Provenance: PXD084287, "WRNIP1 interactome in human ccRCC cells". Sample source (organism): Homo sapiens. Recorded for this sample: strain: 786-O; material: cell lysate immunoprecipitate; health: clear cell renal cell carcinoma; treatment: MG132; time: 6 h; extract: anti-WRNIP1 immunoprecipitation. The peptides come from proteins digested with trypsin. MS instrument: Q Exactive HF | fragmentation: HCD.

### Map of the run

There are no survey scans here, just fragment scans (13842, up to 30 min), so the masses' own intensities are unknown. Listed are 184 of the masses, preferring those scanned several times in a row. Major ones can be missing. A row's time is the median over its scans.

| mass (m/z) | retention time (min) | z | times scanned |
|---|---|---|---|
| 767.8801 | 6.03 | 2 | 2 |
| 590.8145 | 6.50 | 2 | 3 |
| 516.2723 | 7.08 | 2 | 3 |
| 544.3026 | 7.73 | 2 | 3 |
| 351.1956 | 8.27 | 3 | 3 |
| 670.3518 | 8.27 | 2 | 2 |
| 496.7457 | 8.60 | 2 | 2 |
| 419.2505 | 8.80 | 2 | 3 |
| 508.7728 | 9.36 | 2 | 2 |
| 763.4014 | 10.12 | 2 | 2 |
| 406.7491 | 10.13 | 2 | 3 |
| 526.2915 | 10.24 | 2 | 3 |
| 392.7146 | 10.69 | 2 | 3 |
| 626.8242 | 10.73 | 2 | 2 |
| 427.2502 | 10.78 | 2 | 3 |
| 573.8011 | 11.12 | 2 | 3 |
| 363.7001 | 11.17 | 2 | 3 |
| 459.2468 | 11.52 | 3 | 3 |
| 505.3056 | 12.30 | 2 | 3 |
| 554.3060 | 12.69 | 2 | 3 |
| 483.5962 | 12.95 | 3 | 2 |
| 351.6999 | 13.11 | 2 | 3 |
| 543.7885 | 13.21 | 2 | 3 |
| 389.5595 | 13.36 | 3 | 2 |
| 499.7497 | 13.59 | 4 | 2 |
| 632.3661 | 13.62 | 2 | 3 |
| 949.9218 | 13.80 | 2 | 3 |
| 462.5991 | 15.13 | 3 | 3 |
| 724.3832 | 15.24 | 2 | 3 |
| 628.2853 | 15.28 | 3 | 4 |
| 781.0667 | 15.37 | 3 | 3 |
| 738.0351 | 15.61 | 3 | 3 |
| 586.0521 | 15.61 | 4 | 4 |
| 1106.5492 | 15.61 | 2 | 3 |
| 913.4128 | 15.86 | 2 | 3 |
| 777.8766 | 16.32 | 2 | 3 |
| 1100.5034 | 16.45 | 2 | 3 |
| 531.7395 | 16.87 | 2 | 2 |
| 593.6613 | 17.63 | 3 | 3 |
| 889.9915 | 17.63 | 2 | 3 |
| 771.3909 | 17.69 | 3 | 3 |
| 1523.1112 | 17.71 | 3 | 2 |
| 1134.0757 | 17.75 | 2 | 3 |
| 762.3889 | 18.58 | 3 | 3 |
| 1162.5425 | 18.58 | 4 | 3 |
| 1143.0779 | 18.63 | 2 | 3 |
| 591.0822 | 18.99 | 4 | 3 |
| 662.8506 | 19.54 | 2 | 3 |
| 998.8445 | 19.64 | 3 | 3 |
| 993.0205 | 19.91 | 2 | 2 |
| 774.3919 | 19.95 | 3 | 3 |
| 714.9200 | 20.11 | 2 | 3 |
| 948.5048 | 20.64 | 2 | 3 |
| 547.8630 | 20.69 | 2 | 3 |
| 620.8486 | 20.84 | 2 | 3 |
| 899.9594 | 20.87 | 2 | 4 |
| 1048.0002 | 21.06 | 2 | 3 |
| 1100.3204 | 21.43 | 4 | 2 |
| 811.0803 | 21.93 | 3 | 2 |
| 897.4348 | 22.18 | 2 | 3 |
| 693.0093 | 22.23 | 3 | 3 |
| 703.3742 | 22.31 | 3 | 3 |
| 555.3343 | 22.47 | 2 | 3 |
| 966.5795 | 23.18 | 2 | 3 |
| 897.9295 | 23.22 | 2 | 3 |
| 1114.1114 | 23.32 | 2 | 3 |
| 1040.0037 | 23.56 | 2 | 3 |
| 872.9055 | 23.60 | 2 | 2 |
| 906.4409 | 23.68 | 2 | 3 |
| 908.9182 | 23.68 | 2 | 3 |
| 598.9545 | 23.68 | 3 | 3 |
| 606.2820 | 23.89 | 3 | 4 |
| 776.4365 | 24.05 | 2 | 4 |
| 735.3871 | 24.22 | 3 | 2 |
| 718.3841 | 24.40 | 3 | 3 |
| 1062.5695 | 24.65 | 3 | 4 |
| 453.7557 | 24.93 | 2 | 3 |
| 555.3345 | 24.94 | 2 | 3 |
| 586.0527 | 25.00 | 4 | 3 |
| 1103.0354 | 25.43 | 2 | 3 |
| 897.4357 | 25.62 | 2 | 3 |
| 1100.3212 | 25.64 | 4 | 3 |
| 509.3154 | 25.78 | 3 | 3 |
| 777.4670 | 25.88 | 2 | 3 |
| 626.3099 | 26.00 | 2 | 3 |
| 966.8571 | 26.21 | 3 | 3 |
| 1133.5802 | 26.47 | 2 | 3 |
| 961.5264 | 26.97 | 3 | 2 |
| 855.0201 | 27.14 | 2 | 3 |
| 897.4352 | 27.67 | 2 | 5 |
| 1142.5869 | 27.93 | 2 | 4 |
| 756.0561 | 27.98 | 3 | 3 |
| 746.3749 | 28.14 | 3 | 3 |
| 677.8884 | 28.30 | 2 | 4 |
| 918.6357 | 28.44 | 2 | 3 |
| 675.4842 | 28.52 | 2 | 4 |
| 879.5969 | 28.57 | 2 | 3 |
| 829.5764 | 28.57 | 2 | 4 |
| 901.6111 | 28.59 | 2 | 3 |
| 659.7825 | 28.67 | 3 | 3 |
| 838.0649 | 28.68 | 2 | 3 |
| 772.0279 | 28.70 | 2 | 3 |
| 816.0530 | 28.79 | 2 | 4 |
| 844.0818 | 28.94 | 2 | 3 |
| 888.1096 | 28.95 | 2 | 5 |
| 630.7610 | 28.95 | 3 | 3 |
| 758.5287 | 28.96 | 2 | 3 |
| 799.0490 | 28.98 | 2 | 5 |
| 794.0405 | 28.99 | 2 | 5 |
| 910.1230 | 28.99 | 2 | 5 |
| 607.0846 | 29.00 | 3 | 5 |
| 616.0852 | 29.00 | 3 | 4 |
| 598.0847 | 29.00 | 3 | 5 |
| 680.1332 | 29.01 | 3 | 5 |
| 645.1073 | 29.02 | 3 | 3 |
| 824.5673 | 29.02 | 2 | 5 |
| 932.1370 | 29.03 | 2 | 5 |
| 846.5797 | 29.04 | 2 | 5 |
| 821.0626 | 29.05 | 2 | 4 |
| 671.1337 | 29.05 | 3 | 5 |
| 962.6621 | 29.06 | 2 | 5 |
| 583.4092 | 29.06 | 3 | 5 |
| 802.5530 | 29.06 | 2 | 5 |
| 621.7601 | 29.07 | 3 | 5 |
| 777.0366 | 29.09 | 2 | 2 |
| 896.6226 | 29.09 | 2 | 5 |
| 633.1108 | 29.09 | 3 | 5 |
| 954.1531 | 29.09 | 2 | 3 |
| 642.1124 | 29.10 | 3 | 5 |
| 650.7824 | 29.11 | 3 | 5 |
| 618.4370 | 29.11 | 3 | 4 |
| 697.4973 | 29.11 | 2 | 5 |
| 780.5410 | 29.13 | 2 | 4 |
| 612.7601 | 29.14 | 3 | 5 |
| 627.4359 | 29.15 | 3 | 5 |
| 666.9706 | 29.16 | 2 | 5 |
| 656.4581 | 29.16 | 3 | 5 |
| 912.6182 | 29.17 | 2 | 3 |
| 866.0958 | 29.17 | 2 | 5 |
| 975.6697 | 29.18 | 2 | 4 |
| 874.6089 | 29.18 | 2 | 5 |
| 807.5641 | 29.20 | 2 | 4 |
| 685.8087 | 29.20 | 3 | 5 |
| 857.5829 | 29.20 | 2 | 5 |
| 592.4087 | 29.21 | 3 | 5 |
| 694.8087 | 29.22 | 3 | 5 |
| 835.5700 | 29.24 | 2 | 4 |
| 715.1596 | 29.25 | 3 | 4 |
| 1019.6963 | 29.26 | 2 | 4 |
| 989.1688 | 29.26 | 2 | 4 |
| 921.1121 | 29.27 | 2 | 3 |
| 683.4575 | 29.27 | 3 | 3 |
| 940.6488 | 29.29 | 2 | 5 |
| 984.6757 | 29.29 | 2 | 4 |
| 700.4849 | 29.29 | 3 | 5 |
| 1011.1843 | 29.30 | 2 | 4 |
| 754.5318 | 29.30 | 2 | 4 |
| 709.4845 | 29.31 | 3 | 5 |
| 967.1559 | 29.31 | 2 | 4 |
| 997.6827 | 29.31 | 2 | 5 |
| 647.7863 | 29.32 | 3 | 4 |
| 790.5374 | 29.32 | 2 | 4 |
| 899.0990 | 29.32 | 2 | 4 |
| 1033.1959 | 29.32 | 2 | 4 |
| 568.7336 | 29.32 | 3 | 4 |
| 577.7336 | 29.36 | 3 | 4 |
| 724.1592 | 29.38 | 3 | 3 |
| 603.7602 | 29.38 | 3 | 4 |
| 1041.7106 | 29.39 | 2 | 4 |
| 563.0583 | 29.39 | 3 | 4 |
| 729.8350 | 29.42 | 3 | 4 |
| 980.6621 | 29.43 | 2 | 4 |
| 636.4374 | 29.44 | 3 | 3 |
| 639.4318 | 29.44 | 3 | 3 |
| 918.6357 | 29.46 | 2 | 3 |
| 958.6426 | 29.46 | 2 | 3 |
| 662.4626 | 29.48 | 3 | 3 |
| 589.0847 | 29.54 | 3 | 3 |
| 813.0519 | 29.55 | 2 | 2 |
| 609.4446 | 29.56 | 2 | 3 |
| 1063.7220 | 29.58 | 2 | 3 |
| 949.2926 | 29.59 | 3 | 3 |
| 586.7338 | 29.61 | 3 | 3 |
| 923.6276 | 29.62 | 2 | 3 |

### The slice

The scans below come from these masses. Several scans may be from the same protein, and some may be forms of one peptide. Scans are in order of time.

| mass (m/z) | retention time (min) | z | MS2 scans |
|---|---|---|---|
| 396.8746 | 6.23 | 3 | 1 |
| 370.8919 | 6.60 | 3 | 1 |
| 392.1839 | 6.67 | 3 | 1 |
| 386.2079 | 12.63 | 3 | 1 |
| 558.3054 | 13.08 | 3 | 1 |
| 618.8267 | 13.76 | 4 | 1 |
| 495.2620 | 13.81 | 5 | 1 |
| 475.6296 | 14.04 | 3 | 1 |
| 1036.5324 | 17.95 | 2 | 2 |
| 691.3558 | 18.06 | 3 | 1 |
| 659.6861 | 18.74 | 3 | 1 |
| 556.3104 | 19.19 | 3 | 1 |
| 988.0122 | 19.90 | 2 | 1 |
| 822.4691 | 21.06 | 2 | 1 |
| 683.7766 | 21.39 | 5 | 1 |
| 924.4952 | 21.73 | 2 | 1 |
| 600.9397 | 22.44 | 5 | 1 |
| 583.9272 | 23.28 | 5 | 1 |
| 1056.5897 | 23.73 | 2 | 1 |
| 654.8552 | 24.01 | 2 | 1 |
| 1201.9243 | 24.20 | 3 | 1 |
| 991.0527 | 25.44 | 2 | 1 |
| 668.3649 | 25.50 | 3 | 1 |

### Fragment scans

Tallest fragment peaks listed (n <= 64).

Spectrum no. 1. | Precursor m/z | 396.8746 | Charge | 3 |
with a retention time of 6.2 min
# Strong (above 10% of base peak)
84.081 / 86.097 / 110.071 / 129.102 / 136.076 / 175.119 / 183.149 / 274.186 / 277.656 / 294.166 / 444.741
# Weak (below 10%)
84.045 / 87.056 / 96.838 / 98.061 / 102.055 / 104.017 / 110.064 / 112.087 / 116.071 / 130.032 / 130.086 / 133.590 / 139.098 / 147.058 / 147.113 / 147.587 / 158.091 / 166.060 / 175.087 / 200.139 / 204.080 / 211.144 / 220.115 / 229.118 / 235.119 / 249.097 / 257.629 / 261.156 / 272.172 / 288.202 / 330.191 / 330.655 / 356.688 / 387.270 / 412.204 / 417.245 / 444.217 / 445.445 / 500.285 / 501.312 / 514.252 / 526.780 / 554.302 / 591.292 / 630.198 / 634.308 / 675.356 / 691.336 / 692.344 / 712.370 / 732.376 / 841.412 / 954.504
Labelled peaks: y1 (175.119); y2 (288.202); y3 (417.245); y4 (554.302); y4^2 (277.656); y6 (712.370); y6^2 (356.688); y7 (841.412); y8 (954.504); b2 (235.119); y1-17 (158.091); y7-18^2 (412.204); b3-18 (330.191); imm. E-18 (84.045); imm. L/I (86.097); imm. E (102.055); imm. H (110.071); imm. R-17 (112.087)
Candidate sequences:
1) HPLEGTHELR | 0.99
From: Zinc finger CCCH domain-containing protein 7A (ZC3H7A, Q8IWR0)

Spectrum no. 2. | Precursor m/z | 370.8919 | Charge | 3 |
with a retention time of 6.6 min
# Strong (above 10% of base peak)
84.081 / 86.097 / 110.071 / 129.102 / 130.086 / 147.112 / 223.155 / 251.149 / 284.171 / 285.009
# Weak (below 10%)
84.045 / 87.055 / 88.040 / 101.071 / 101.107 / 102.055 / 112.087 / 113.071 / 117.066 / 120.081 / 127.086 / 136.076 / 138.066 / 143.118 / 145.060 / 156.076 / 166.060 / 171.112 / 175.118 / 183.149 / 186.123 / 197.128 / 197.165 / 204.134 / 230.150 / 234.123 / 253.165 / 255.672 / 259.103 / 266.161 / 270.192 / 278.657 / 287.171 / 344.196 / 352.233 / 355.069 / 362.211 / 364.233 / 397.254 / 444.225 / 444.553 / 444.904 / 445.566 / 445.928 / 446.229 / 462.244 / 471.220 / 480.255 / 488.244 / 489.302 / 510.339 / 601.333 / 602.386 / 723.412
Labelled peaks: y1 (147.112); y2 (284.171); y3 (397.254); y4 (510.339); y4^2 (255.672); b2 (230.150); b5 (488.244); b6 (601.333); y1-18 (129.102); y1-17 (130.086); y2-18 (266.161); b5-17 (471.220); internal SG-28 (117.066); internal SG (145.060); internal LH-28 (223.155); internal LH (251.149); internal SGN (259.103); internal LLH (364.233); imm. K-17 (84.081); imm. L/I (86.097); imm. N (87.055); imm. K (101.107); imm. H (110.071)
Candidate sequences:
1) TKSGNILLHK | 0.99
From: ATP-dependent RNA helicase DHX30 (DHX30, Q7L2E3)

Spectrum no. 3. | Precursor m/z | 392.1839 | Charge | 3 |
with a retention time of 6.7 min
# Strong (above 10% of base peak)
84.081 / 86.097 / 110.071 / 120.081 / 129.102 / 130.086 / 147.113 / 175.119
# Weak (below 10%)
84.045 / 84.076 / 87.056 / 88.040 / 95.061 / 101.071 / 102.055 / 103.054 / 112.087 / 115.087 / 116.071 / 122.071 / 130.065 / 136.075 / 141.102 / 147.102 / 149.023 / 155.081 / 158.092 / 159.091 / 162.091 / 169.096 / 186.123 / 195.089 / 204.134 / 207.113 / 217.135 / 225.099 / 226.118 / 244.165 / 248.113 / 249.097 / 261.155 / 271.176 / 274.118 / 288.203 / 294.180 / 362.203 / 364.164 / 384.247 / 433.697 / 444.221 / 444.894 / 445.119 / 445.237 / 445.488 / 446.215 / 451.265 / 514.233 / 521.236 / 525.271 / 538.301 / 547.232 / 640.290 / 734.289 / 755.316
Labelled peaks: y1 (147.113); y2 (294.180); y5 (525.271); y6 (640.290); y7 (755.316); y10^2 (514.233); y1-18 (129.102); y1-17 (130.086); y8-17^2 (433.697); b3-18 (274.118); a2 (207.113); imm. K-17 (84.081); imm. D (88.040); imm. F (120.081)
Candidate sequences:
1) FSGKDDGSSFK | 0.99
From: Replication factor C subunit 1 (RFC1, P35251)

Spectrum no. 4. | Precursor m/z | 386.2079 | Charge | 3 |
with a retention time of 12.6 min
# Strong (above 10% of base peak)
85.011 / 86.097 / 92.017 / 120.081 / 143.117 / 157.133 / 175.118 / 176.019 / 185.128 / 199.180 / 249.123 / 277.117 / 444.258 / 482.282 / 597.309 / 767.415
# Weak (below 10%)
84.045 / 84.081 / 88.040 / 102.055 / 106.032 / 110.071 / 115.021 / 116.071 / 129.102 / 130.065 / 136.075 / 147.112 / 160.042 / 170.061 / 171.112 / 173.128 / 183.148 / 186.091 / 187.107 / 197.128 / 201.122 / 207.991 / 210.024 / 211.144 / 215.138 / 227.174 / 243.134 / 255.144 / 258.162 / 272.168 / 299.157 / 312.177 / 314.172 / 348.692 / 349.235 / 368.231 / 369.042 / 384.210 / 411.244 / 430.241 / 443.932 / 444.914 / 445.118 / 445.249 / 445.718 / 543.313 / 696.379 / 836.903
Labelled peaks: y1 (175.118); y2 (312.177); y3 (411.244); y4 (482.282); y5 (597.309); y5^2 (299.157); y6 (696.379); y6^2 (348.692); y7 (767.415); y7^2 (384.210); b2 (277.117); a2 (249.123); internal AV-28 (143.117); internal LA-28 (157.133); internal AV (171.112); internal LA (185.128); internal EL-28 (215.138); internal EL (243.134); internal ELA (314.172); imm. E-18 (84.045); imm. L/I (86.097); imm. D (88.040); imm. E (102.055); imm. H (110.071); imm. F (120.081)
Candidate sequences:
1) FELAVDAVHR | 0.99
From: Ataxin-2-like protein (ATXN2L, Q8WWM7)

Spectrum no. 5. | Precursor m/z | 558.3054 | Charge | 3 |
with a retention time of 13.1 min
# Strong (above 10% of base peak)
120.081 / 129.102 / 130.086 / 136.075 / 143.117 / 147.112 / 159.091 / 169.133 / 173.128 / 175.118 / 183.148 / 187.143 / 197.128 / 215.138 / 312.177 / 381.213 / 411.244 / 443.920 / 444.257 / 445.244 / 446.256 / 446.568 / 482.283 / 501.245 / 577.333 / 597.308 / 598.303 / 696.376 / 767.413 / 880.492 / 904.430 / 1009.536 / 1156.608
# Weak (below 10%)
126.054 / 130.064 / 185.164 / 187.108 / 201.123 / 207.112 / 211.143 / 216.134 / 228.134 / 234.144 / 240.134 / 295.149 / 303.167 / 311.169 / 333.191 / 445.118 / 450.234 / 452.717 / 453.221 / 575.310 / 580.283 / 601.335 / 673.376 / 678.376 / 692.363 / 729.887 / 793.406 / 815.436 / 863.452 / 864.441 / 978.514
Compared with scan 4, this peptide measures about 516.29 Da heavier. The peaks in common include that scan's y1, y2, y3, y4, y5, y6 and y7. Shifted by that mass: that scan's b2 to 793.406 (b7 here).
Labelled peaks: y1 (175.118); y2 (312.177); y3 (411.244); y4 (482.283); y5 (597.308); y6 (696.376); y7 (767.413); y8 (880.492); y9 (1009.536); y10 (1156.608); y13^2 (729.887); b2 (215.138); b7 (793.406); y2-17 (295.149); y5-17 (580.283); b2-18 (197.128); a2 (187.143); internal LS-28 (173.128); internal LS (201.123); internal SK (216.134); internal SSK (303.167); internal SSKF (450.234); imm. F (120.081)
Candidate sequences:
1) TLSSKFELAVDAVHR | 0.99
From: Ataxin-2-like protein (ATXN2L, Q8WWM7)

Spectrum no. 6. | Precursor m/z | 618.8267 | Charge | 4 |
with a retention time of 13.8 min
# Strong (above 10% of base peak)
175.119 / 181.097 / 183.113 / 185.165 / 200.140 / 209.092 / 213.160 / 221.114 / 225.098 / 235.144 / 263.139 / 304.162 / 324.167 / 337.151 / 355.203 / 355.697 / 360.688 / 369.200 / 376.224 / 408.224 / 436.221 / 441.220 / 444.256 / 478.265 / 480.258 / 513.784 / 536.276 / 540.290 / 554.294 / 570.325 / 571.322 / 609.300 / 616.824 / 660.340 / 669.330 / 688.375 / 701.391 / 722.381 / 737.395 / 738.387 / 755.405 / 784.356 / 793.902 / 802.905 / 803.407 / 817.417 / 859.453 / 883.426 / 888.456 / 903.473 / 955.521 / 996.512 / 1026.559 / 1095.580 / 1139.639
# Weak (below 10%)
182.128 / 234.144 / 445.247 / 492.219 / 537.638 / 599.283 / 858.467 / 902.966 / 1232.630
Labelled peaks: y1 (175.119); y2 (304.162); y3 (441.220); y3^2 (221.114); y4 (540.290); y5 (669.330); y6 (784.356); y7 (883.426); y8 (996.512); y9 (1095.580); y10 (1232.630); y10^2 (616.824); y11^2 (660.340); y13^2 (738.387); y14^2 (802.905); y15^2 (859.453); y16^2 (902.966); b5 (571.322); b7 (755.405); y14-18^2 (793.902); b5-17 (554.294); b7-18 (737.395); b7-18^2 (369.200); internal VI-28 (185.165); internal VI (213.160); internal SH (225.098); internal VSH (324.167); y14^2 iso1 (803.407); y16^2 iso1 (903.473)
Candidate sequences:
1) KLQSNPSLEGVSHVIVDEVHER | 0.99
From: ATP-dependent RNA helicase DHX30 (DHX30, Q7L2E3)

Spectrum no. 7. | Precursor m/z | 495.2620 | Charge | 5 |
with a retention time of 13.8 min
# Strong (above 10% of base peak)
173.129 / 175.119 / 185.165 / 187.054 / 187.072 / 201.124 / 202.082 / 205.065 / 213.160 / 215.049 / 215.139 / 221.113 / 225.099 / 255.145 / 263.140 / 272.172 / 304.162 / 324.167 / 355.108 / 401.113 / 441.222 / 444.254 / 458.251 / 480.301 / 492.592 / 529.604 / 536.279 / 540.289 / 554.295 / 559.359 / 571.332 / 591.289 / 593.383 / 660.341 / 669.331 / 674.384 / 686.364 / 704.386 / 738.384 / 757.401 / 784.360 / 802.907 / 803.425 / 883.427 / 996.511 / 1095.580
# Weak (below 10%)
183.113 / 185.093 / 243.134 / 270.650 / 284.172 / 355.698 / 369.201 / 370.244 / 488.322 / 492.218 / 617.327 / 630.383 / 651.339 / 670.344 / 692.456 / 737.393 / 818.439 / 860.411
The same neutral mass as scan 6, in a different charge state and at about the same time. Shared peaks include that scan's y5, y6, y7, y8, y9, y11^2, y13^2 and y14^2.
Labelled peaks: y1 (175.119); y2 (304.162); y3 (441.222); y3^2 (221.113); y4 (540.289); y4^2 (270.650); y5 (669.331); y6 (784.360); y7 (883.427); y8 (996.511); y9 (1095.580); y11^2 (660.341); y13^2 (738.384); y13^3 (492.592); y14^2 (802.907); b3 (370.244); b5-17 (554.295); b7-18 (737.393); b7-18^2 (369.201); internal VSH (324.167)
Candidate sequences:
1) KLQSNPSLEGVSHVIVDEVHER | 0.99
From: ATP-dependent RNA helicase DHX30 (DHX30, Q7L2E3)

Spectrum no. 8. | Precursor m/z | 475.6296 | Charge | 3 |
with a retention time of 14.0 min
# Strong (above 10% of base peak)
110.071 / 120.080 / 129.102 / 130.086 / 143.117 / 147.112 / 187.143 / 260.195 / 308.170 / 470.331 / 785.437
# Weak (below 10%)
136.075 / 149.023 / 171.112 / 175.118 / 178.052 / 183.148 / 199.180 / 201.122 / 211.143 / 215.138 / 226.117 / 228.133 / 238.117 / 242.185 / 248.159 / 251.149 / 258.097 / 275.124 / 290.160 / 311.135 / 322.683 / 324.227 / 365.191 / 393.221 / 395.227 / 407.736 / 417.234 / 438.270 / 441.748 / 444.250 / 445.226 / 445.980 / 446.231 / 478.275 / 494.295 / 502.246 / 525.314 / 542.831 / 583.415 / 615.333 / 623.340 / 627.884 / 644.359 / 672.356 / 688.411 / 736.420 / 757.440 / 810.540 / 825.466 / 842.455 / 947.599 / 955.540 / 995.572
Labelled peaks: y1 (147.112); y2 (260.195); y3^2 (187.143); y4 (470.331); y5 (583.415); y8 (810.540); y9 (947.599); y10^2 (542.831); y12^2 (627.884); b2 (171.112); b3 (228.133); b5 (478.275); b6 (615.333); b6^2 (308.170); b7 (672.356); b8^2 (365.191); b9 (842.455); b10 (955.540); y1-18 (129.102); y1-17 (130.086); y2-18 (242.185); a2 (143.117); a7 (644.359); internal LP-28 (183.148); internal LP (211.143); internal IH (251.149); internal HH (275.124); internal LLP (324.227); internal GIHH (445.226); imm. H (110.071)
Candidate sequences:
1) GIGIHHGGLLPILK | 0.99
From: Exosome RNA helicase MTR4 (MTREX, P42285)

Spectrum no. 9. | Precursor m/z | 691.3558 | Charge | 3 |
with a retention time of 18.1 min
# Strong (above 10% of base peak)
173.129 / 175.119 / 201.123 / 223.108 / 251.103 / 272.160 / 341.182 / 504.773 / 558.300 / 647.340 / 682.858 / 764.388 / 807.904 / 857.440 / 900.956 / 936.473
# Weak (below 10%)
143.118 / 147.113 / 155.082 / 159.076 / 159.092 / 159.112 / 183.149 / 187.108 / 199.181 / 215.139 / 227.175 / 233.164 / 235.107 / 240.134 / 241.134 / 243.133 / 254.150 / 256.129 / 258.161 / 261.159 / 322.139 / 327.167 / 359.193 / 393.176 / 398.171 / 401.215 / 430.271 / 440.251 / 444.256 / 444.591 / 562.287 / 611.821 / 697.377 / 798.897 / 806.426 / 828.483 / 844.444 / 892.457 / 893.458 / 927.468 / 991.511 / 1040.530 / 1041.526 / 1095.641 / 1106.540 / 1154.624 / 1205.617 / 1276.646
Labelled peaks: y1 (175.119); y5 (558.300); y8^2 (504.773); y9^2 (562.287); y10^2 (611.821); y11^2 (647.340); y12^2 (682.858); y13^2 (764.388); y14^2 (807.904); y15^2 (857.440); y16^2 (900.956); y17^2 (936.473); b2 (201.123); b3 (272.160); b4 (359.193); y6-17 (697.377); y7-17 (844.444); y8-17 (991.511); y9-17 (1106.540); y10-17 (1205.617); y11-17 (1276.646); y14-18^2 (798.897); y17-18^2 (927.468); b3-18 (254.150); b4-18 (341.182); b5-18 (440.251); a2 (173.129); internal AS (159.076); internal SV-28 (159.112); internal SV (187.108); internal SY-28 (223.108); internal YA (235.107); internal SY (251.103); internal PSA (256.129); internal SYA (322.139); internal SYAA (393.176)
Candidate sequences:
1) SLASVSYAAVDFFRPSAQR | 0.99
From: ATP-dependent RNA helicase DDX50 (DDX50, Q9BQ39)

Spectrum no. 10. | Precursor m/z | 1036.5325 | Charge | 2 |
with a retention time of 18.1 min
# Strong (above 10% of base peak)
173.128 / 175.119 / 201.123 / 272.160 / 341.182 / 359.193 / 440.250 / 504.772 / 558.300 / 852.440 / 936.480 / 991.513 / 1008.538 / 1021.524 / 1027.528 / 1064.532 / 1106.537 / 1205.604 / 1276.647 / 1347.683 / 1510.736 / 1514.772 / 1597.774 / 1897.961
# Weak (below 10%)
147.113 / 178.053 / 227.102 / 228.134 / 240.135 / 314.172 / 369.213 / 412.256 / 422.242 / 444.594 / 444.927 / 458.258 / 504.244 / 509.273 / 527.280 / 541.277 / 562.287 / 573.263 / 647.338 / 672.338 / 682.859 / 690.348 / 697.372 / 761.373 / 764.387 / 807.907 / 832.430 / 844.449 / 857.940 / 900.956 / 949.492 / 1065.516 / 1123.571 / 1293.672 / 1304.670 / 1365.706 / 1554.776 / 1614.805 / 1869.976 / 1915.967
Same neutral mass as scan 9, at another charge and at about the same time. Shared peaks include that scan's y5, y9^2, y11^2, y12^2, y13^2, y14^2, y16^2 and y17^2.
Labelled peaks: y1 (175.119); y5 (558.300); y8 (1008.538); y9 (1123.571); y9^2 (562.287); y11 (1293.672); y11^2 (647.338); y12^2 (682.859); y13^2 (764.387); y14 (1614.805); y14^2 (807.907); y16^2 (900.956); y17^2 (936.480); b2 (201.123); b3 (272.160); b4 (359.193); b5 (458.258); b10 (949.492); b11 (1064.532); b14 (1514.772); b18 (1897.961); y5-17 (541.277); y6-17 (697.372); y7-17 (844.449); y8-17 (991.513); y9-17 (1106.537); y10-17 (1205.604); y11-17 (1276.647); y12-17 (1347.683); y13-17 (1510.736); y14-17 (1597.774); b4-18 (341.182); b5-18 (440.250); b6-18 (527.280); b7-18 (690.348); b9-18 (832.430); a2 (173.128); precursor-18^2 (1027.528)
Candidate sequences:
1) SLASVSYAAVDFFRPSAQR | 0.99
From: ATP-dependent RNA helicase DDX50 (DDX50, Q9BQ39)

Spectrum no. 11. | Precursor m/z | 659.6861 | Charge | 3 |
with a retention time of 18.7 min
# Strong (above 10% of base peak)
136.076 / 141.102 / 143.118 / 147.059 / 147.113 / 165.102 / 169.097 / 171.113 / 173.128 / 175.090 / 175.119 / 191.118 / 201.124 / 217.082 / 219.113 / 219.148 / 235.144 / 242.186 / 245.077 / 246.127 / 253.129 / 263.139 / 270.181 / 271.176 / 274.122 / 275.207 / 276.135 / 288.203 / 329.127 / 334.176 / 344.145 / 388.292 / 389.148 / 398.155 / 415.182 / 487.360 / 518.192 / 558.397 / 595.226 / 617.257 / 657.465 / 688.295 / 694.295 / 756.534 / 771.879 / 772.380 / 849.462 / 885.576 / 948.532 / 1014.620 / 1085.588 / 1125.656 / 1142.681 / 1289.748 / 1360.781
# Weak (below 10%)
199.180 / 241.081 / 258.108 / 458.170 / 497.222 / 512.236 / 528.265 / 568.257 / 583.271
Labelled peaks: y1 (147.113); y2 (275.207); y3 (388.292); y4 (487.360); y5 (558.397); y6 (657.465); y7 (756.534); y8 (885.576); y9 (1014.620); y10 (1142.681); y11 (1289.748); y12 (1360.781); b2 (274.122); b3 (389.148); b4 (518.192); b5 (617.257); b6 (688.295); y10-17 (1125.656); a1 (147.059); a2 (246.127); internal VVA (270.181); internal VDE (344.145); internal DEVA (415.182)
Candidate sequences:
1) C[Propionamide]VDEVAFQEEVVAVLKK | 0.75
From: Replication factor C subunit 4 (RFC4, P35249), if the peptide is right

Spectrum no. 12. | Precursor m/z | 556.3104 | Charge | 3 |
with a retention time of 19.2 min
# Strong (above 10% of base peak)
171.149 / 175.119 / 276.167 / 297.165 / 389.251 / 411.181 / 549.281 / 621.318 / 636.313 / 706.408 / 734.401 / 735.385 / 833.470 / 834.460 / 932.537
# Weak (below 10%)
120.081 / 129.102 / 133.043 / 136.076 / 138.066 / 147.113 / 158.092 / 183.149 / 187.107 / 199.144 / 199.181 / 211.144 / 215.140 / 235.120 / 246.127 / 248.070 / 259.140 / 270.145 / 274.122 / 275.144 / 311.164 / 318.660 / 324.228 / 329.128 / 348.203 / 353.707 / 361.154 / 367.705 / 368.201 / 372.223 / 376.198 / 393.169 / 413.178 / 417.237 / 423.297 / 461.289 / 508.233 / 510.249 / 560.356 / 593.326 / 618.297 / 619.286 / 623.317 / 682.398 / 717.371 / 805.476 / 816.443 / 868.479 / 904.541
Labelled peaks: y1 (175.119); y2 (276.167); y3 (389.251); y4 (549.281); y4^2 (275.144); y5 (636.313); y5^2 (318.660); y6 (735.385); b2 (274.122); b3 (411.181); b4 (508.233); b5 (621.318); b5^2 (311.164); b6 (734.401); b6^2 (367.705); b7 (833.470); b7^2 (417.237); b8 (932.537); y1-17 (158.092); y2-17 (259.140); y3-17 (372.223); y5-18 (618.297); y5-17 (619.286); y6-18 (717.371); y7-18 (816.443); b3-18 (393.169); a1 (133.043); a2 (246.127); a5 (593.326); a6 (706.408); a7 (805.476); a8 (904.541); internal VV-28 (171.149); internal PL-28 (183.149); internal VS (187.107); internal VV (199.144); internal PL (211.144); internal LT (215.140); internal HP (235.120); internal SC[Carbamidomethyl] (248.070); internal PLL (324.228); internal LHP (348.203); internal SC[Carbamidomethyl]L (361.154); internal PLLV (423.297); internal LHPL (461.289)
Candidate sequences:
1) C[Carbamidomethyl]LHPLLVVVSC[Carbamidomethyl]LTR | 0.99
From: ATP-dependent RNA helicase DHX30 (DHX30, Q7L2E3)

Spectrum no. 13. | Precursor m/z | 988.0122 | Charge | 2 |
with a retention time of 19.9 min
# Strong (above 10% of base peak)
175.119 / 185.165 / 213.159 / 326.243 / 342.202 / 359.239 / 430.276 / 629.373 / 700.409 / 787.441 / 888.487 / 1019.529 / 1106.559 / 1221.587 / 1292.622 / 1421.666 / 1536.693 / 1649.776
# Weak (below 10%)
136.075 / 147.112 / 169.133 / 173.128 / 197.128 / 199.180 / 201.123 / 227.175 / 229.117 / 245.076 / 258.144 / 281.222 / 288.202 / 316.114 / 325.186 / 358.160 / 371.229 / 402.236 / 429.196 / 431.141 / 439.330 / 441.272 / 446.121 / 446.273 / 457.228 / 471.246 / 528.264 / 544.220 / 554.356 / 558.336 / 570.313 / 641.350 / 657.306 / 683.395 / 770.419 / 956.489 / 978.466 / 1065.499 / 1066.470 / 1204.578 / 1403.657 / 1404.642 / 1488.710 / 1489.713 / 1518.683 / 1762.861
Labelled peaks: y1 (175.119); y2 (288.202); y3 (359.239); y4 (430.276); y5 (558.336); y6 (629.373); y7 (700.409); y8 (787.441); y9 (888.487); y10 (1019.529); y11 (1106.559); y12 (1221.587); y13 (1292.622); y14 (1421.666); y15 (1536.693); y16 (1649.776); y17 (1762.861); b2 (213.159); b3 (326.243); b4 (439.330); b5 (554.356); b6 (683.395); b9 (956.489); y8-17 (770.419); y14-18 (1403.657); y14-17 (1404.642); y15-18 (1518.683); a2 (185.165); internal IL-28 (199.180); internal LD-28 (201.123); internal IL (227.175); internal LD (229.117); internal DE (245.076); internal DEA (316.114); internal ILD (342.202); internal LDE (358.160); internal LDEA (429.196); internal DEAD (431.141); internal VILD (441.272); internal ILDE (471.246)
Candidate sequences:
1) IVILDEADSMTSAAQAALR | 0.99
From: Replication factor C subunit 4 (RFC4, P35249)

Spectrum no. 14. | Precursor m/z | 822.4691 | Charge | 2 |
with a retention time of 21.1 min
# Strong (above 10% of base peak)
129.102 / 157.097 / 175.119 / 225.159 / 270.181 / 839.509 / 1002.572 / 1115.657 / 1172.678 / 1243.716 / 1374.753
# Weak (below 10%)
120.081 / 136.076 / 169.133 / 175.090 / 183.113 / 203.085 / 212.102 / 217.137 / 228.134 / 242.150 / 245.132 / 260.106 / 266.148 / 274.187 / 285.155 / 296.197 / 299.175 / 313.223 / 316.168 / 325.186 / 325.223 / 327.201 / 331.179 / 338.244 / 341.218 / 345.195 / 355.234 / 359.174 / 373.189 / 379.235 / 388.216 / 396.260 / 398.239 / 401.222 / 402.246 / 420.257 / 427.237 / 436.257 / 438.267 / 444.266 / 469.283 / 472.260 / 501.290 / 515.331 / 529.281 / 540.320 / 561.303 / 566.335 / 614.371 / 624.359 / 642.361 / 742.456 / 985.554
Labelled peaks: y1 (175.119); y2 (274.187); y3 (402.246); y4 (515.331); y6 (742.456); y7 (839.509); y7^2 (420.257); y8 (1002.572); y9 (1115.657); y10 (1172.678); y11 (1243.716); y12 (1374.753); b2 (157.097); b3 (270.181); b4 (401.222); b5 (472.260); b6 (529.281); b7 (642.361); y8-17 (985.554); b7-18 (624.359); a2 (129.102); a5 (444.266); a7 (614.371); internal MA-28 (175.090); internal MA (203.085); internal PN (212.102); internal LM-28 (217.137); internal NL (228.134); internal IQ (242.150); internal LM (245.132); internal MAG (260.106); internal LMA (316.168); internal PNL (325.186); internal NLI (341.218); internal LIQ (355.234); internal LMAG (373.189); internal PNLI (438.267); imm. Y (136.076)
Candidate sequences:
1) GVLMAGLYPNLIQVR | 0.99
From: ATP-dependent RNA helicase DHX30 (DHX30, Q7L2E3)

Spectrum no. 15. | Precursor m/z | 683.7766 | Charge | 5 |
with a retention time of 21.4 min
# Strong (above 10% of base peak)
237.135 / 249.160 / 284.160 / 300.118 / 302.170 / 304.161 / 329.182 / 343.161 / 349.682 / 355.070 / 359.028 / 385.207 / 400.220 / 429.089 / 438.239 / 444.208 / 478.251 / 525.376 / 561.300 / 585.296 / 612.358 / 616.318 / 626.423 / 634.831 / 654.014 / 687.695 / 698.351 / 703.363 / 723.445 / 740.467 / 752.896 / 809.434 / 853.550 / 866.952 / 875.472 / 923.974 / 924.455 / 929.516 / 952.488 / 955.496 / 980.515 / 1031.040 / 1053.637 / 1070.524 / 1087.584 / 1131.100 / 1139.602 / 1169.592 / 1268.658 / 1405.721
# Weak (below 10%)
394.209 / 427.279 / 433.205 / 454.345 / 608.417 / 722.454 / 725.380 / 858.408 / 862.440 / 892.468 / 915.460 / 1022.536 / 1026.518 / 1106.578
Labelled peaks: y2 (304.161); y3 (433.205); y4 (561.300); y5 (698.351); y5^2 (349.682); y8 (955.496); y8^2 (478.251); y9 (1070.524); y10 (1169.592); y10^2 (585.296); y11 (1268.658); y11^2 (634.831); y12 (1405.721); y12^2 (703.363); y13^2 (752.896); y14^2 (809.434); y15^2 (866.952); y16^2 (923.974); y16^3 (616.318); y17^2 (980.515); y17^3 (654.014); y18^2 (1031.040); y18^3 (687.695); y19^2 (1087.584); y20^2 (1131.100); y24^3 (892.468); b5 (525.376); b6 (626.423); b7 (740.467); b8 (853.550); b8^2 (427.279); b10 (1053.637); y16-17^2 (915.460); b6-18 (608.417); b7-18 (722.454); b7-17 (723.445); b12-18^2 (612.358); internal VH (237.135); internal TSI-18 (284.160); internal TSI (302.170); internal TNI (329.182); internal IND (343.161); internal LATN (400.220); internal TIND (444.208)
Candidate sequences:
1) KIVLATNIAETSITINDIVHVVDSGLHKEER | 0.99
From: ATP-dependent RNA helicase DHX30 (DHX30, Q7L2E3)

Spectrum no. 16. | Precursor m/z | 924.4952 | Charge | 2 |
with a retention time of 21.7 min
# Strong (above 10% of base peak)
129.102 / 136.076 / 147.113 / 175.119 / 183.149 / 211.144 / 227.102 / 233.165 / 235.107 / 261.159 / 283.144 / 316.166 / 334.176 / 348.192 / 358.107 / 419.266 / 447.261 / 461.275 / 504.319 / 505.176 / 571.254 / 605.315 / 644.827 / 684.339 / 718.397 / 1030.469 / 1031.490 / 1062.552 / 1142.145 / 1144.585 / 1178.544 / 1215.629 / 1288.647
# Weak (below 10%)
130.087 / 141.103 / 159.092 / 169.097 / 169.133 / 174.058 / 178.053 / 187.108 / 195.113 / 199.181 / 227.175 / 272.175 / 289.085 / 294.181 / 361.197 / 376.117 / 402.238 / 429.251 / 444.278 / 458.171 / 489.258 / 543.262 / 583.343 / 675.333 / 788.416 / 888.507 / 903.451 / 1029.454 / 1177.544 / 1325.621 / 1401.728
Labelled peaks: y1 (147.113); y5 (605.315); y6 (718.397); y8 (888.507); y9 (1062.552); y11 (1288.647); y11^2 (644.827); y12 (1401.728); b2 (187.108); b3 (334.176); b4 (447.261); y1-18 (129.102); y1-17 (130.087); b2-18 (169.097); b3-18 (316.166); b4-18 (429.251); a4 (419.266); internal SFL (348.192); internal PEC[Propionamide]G (458.171); internal SFLI (461.275); internal PEC[Propionamide]GI (571.254); internal PEC[Propionamide]GIL (684.339)
Candidate sequences:
1) VSFLIPEC[Propionamide]GILSEELK | 0.90
From: Ribonuclease P protein subunit p40 (RPP40, O75818)

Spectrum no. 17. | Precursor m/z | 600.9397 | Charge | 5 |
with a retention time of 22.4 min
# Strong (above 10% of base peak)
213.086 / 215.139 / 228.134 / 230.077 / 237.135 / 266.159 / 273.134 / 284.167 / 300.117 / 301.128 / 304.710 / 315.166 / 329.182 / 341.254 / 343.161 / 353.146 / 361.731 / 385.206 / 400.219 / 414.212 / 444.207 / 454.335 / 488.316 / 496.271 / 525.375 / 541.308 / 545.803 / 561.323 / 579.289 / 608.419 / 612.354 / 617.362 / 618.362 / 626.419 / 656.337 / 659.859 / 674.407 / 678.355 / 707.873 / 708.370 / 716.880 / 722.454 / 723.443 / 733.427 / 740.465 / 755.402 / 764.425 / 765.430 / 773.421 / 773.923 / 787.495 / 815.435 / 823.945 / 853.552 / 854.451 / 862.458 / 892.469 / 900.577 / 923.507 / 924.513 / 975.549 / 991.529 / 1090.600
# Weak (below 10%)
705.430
Against scan 15, this peptide measures about 414.18 Da lighter. Recurring here: that scan's b5, b6, b7 and b8. Moved by the same mass, divided by the ion's charge: that scan's y8 to 541.308 (y5 here), y9 to 656.337 (y6 here), y10 to 755.402 (y7 here), y12 to 991.529 (y9 here), y12^2 to 496.271 (y9^2 here).
Labelled peaks: y5 (541.308); y6 (656.337); y7 (755.402); y9 (991.529); y9^2 (496.271); y10 (1090.600); y10^2 (545.803); y12^2 (659.859); y13^2 (716.880); y14^2 (773.421); y15^2 (823.945); b3 (341.254); b4 (454.335); b5 (525.375); b6 (626.419); b7 (740.465); b8 (853.552); y2-18 (266.159); y13-18^2 (707.873); y13-17^2 (708.370); y15-17^2 (815.435); b6-18^2 (304.710); b7-18 (722.454); b7-17 (723.443); b7-18^2 (361.731); b12-18^2 (612.354); internal IT (215.139); internal NI (228.134); internal ND (230.077); internal VH (237.135); internal TNI (329.182); internal IND (343.161); internal LATN (400.219); internal TIND (444.207); y14^2 iso1 (773.923)
Candidate sequences:
1) KIVLATNIAETSITINDIVHVVDSGLHK | 0.99
From: ATP-dependent RNA helicase DHX30 (DHX30, Q7L2E3)

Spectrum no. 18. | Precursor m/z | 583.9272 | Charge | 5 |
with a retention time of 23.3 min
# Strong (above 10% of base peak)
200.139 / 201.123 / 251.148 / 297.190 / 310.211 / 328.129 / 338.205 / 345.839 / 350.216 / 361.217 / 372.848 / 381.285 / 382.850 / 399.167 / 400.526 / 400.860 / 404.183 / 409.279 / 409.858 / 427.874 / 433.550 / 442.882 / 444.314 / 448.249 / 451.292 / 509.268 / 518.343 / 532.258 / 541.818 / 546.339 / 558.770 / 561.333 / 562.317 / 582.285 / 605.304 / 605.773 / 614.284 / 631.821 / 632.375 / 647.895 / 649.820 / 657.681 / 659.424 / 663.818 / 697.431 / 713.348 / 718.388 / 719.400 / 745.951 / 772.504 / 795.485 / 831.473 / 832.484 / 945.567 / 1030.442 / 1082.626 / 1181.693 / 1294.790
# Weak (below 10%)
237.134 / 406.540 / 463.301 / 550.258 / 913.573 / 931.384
Labelled peaks: y3 (361.217); y4 (448.249); y5 (561.333); y6 (632.375); y7 (719.400); y8 (832.484); y9 (945.567); y10 (1082.626); y10^2 (541.818); y11 (1181.693); y12^2 (647.895); y13^2 (697.431); y14^2 (745.951); y15^2 (795.485); b3 (297.190); b5 (509.268); b10^2 (550.258); b11^2 (614.284); b11^3 (409.858); b12^2 (663.818); b12^3 (442.882); b13^2 (713.348); b18^3 (657.681); b11-17^2 (605.773); internal AK (200.139); internal LS (201.123); internal VH (237.134); internal HL (251.148); internal PVL (310.211); internal LVH (350.216); internal VPVL (409.279); internal LVHL (463.301); internal PVLVH (546.339); internal PVLVHL (659.424)
Candidate sequences:
1) PAKPDEKGEM[Oxidation]QVVPVLVHLLSAISSVR | 0.99
From: Exosome RNA helicase MTR4 (MTREX, P42285)

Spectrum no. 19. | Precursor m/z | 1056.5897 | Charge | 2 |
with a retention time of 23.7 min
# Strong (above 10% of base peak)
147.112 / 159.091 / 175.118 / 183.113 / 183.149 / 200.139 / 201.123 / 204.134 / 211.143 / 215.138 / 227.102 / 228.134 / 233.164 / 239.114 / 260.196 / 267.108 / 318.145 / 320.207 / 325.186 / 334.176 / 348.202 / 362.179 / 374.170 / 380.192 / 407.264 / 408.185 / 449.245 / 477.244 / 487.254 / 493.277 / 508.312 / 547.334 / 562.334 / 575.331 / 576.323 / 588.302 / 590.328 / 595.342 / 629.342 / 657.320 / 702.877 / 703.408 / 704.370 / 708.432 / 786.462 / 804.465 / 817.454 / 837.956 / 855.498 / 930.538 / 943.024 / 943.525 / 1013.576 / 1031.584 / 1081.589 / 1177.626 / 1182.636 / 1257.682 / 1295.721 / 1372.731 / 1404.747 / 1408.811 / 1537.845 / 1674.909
Labelled peaks: y1 (147.112); y2 (260.196); y3 (407.264); y4 (508.312); y5 (595.342); y6 (708.432); y7 (855.498); y9 (1081.589); y10 (1182.636); y11 (1295.721); y12 (1408.811); y13 (1537.845); y14 (1674.909); y14^2 (837.956); y16^2 (943.024); b2 (228.134); b3 (325.186); b5 (575.331); b6 (704.370); b7 (817.454); b8 (930.538); b9 (1031.584); b11 (1257.682); b11^2 (629.342); b12 (1404.747); b12^2 (702.877); b9-18 (1013.576); a2 (200.139); a5 (547.334); internal IS-18 (183.113); internal LP-28 (183.149); internal IS (201.123); internal LP (211.143); internal IT (215.138); internal PE (227.102); internal HE-28 (239.114); internal HE (267.108); internal PLH (348.202); internal LHE-18 (362.179); internal PEF (374.170); internal LHE (380.192); internal PLHE (477.244); internal PEFI (487.254); internal LHEL (493.277); internal PLHEL (590.328); internal PLHELI (703.408); y16^2 iso1 (943.525)
Candidate sequences:
1) NLPLHELITPEFISTFIK | 0.99
From: Ribonuclease P protein subunit p40 (RPP40, O75818)

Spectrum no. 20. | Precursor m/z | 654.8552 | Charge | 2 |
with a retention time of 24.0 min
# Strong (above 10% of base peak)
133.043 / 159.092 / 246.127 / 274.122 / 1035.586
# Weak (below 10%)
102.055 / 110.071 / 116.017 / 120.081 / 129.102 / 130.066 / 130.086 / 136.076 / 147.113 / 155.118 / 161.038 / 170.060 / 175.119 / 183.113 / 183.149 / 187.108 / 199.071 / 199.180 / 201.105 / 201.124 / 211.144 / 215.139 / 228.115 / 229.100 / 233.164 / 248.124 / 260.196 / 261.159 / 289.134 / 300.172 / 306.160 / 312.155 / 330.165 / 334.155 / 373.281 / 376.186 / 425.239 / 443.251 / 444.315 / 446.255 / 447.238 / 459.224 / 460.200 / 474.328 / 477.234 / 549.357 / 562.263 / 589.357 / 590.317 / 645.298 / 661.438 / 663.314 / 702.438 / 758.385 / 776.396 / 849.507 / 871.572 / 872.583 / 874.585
Labelled peaks: y1 (147.113); y2 (260.196); y3 (373.281); y4 (474.328); y5 (589.357); y6 (702.438); y7 (849.507); y8 (1035.586); b2 (274.122); b3 (460.200); y1-18 (129.102); y1-17 (130.086); a1 (133.043); a2 (246.127); internal TL (215.139); internal FL-28 (233.164); internal FL (261.159); internal IW (300.172); internal WF-28 (306.160); internal LDT-18 (312.155); internal LDT (330.165); internal WF (334.155); internal FLD (376.186); internal LDTL (443.251); internal IWF (447.238); internal FLDT (477.234); internal WFLD (562.263); imm. F (120.081); imm. W (159.092)
Candidate sequences:
1) C[Carbamidomethyl]IWFLDTLIK | 0.99
From: DNA-directed RNA polymerase I subunit RPA49 (POLR1E, Q9GZS1)

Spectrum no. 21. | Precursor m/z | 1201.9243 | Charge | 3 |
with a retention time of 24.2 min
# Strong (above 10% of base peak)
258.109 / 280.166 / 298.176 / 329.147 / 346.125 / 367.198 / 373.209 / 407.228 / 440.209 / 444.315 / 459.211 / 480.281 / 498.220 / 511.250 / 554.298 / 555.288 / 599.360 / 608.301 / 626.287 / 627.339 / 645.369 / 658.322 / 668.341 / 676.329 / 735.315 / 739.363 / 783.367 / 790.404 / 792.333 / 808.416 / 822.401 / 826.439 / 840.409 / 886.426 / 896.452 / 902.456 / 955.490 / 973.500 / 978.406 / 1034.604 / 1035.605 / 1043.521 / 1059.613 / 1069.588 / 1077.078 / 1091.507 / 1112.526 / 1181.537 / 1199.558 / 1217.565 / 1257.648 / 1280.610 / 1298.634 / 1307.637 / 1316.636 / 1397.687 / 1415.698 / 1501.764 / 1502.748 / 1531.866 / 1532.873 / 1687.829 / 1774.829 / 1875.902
Labelled peaks: nothing assigned
Candidate sequences: unknown

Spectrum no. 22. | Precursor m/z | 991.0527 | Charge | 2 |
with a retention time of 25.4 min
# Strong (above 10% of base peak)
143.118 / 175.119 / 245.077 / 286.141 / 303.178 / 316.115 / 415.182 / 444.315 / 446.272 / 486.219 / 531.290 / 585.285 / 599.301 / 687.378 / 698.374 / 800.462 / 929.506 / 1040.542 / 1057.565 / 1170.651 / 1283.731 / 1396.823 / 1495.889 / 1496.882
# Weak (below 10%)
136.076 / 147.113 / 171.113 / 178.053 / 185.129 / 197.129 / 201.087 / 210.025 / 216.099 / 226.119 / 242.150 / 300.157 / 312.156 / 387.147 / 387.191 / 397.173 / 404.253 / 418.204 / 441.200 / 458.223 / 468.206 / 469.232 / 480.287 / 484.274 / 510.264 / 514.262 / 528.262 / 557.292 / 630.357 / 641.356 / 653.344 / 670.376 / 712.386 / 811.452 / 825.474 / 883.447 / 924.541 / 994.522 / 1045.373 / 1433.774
Labelled peaks: y1 (175.119); y2 (303.178); y3 (418.204); y4 (531.290); y5 (630.357); y6 (687.378); y7 (800.462); y8 (929.506); y9 (1057.565); y10 (1170.651); y11 (1283.731); y12 (1396.823); y13 (1495.889); b2 (171.113); b3 (286.141); b4 (415.182); b5 (486.219); b6 (585.285); b7 (698.374); b8 (811.452); b9 (924.541); y4-17 (514.262); y9-17 (1040.542); b4-18 (397.173); b5-18 (468.206); a2 (143.118); a4 (387.191); a5 (458.223); a6 (557.292); a7 (670.376); internal EA (201.087); internal LQ (242.150); internal DE (245.077); internal EAV (300.157); internal DEA (316.115); internal LLQE (484.274); y13 iso1 (1496.882)
Candidate sequences:
1) AVDEAVILLQEIGVLDQR | 0.99
From: ATP-dependent RNA helicase DHX30 (DHX30, Q7L2E3)

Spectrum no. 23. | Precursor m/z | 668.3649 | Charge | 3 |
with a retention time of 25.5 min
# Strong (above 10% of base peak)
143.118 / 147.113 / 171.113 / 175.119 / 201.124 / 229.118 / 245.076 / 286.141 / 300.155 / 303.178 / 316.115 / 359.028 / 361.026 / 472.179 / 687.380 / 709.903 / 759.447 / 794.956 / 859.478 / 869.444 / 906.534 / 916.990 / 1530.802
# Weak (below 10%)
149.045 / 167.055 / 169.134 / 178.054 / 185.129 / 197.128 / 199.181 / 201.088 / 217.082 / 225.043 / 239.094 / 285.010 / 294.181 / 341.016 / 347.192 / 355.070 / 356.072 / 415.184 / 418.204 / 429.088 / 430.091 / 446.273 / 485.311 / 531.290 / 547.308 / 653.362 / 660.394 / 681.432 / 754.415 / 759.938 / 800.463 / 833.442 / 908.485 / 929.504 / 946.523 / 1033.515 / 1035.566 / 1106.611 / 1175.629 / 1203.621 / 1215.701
Labelled peaks: nothing assigned
Candidate sequences: no peptide assigned

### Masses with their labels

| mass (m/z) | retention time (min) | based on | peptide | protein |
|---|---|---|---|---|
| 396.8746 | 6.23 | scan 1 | HPLEGTHELR | ZC3H7A |
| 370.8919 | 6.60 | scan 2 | TKSGNILLHK | DHX30 |
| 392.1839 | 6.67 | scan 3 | FSGKDDGSSFK | RFC1 |
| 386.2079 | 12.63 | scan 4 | FELAVDAVHR | ATXN2L |
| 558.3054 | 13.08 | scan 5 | TLSSKFELAVDAVHR | ATXN2L |
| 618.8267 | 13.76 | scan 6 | KLQSNPSLEGVSHVIVDEVHER | DHX30 |
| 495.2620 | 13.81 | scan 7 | KLQSNPSLEGVSHVIVDEVHER | DHX30 |
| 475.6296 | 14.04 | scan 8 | GIGIHHGGLLPILK | MTREX |
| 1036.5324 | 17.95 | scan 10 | SLASVSYAAVDFFRPSAQR | DDX50 |
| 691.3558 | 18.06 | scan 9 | SLASVSYAAVDFFRPSAQR | DDX50 |
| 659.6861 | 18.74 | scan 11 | C[Propionamide]VDEVAFQEEVVAVLKK (uncertain) | RFC4, if the peptide is right |
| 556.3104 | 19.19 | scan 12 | C[Carbamidomethyl]LHPLLVVVSC[Carbamidomethyl]LTR | DHX30 |
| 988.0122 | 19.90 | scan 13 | IVILDEADSMTSAAQAALR | RFC4 |
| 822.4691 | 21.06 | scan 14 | GVLMAGLYPNLIQVR | DHX30 |
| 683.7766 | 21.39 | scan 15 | KIVLATNIAETSITINDIVHVVDSGLHKEER | DHX30 |
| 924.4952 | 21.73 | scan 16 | VSFLIPEC[Propionamide]GILSEELK | RPP40 |
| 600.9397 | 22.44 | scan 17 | KIVLATNIAETSITINDIVHVVDSGLHK | DHX30 |
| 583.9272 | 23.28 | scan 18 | PAKPDEKGEM[Oxidation]QVVPVLVHLLSAISSVR | MTREX |
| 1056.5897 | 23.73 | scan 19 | NLPLHELITPEFISTFIK | RPP40 |
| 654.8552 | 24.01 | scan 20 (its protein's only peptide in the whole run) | C[Carbamidomethyl]IWFLDTLIK | POLR1E (rests on one peptide) |
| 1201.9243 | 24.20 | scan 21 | unknown | - |
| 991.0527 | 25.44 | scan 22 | AVDEAVILLQEIGVLDQR | DHX30 |
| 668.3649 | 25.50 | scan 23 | unknown | - |

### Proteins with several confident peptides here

- Scans 2, 6, 7, 12, 14, 15, 17 and 22: 7 peptides of ATP-dependent RNA helicase DHX30 (DHX30, Q7L2E3). These scans cover residues 543-564, 726-756, 847-864, 895-908, 1017-1031 and 1050-1059 of its 1194 residues.
- Scans 4 and 5: 2 peptides of Ataxin-2-like protein (ATXN2L, Q8WWM7). These scans cover residues 151-165 of its 1075 residues.
- Scans 8 and 18: 2 peptides of Exosome RNA helicase MTR4 (MTREX, P42285). These scans cover residues 451-464 and 717-743 of its 1042 residues.
- Scans 16 and 19: 2 peptides of Ribonuclease P protein subunit p40 (RPP40, O75818). These scans cover residues 42-57 and 71-88 of its 363 residues.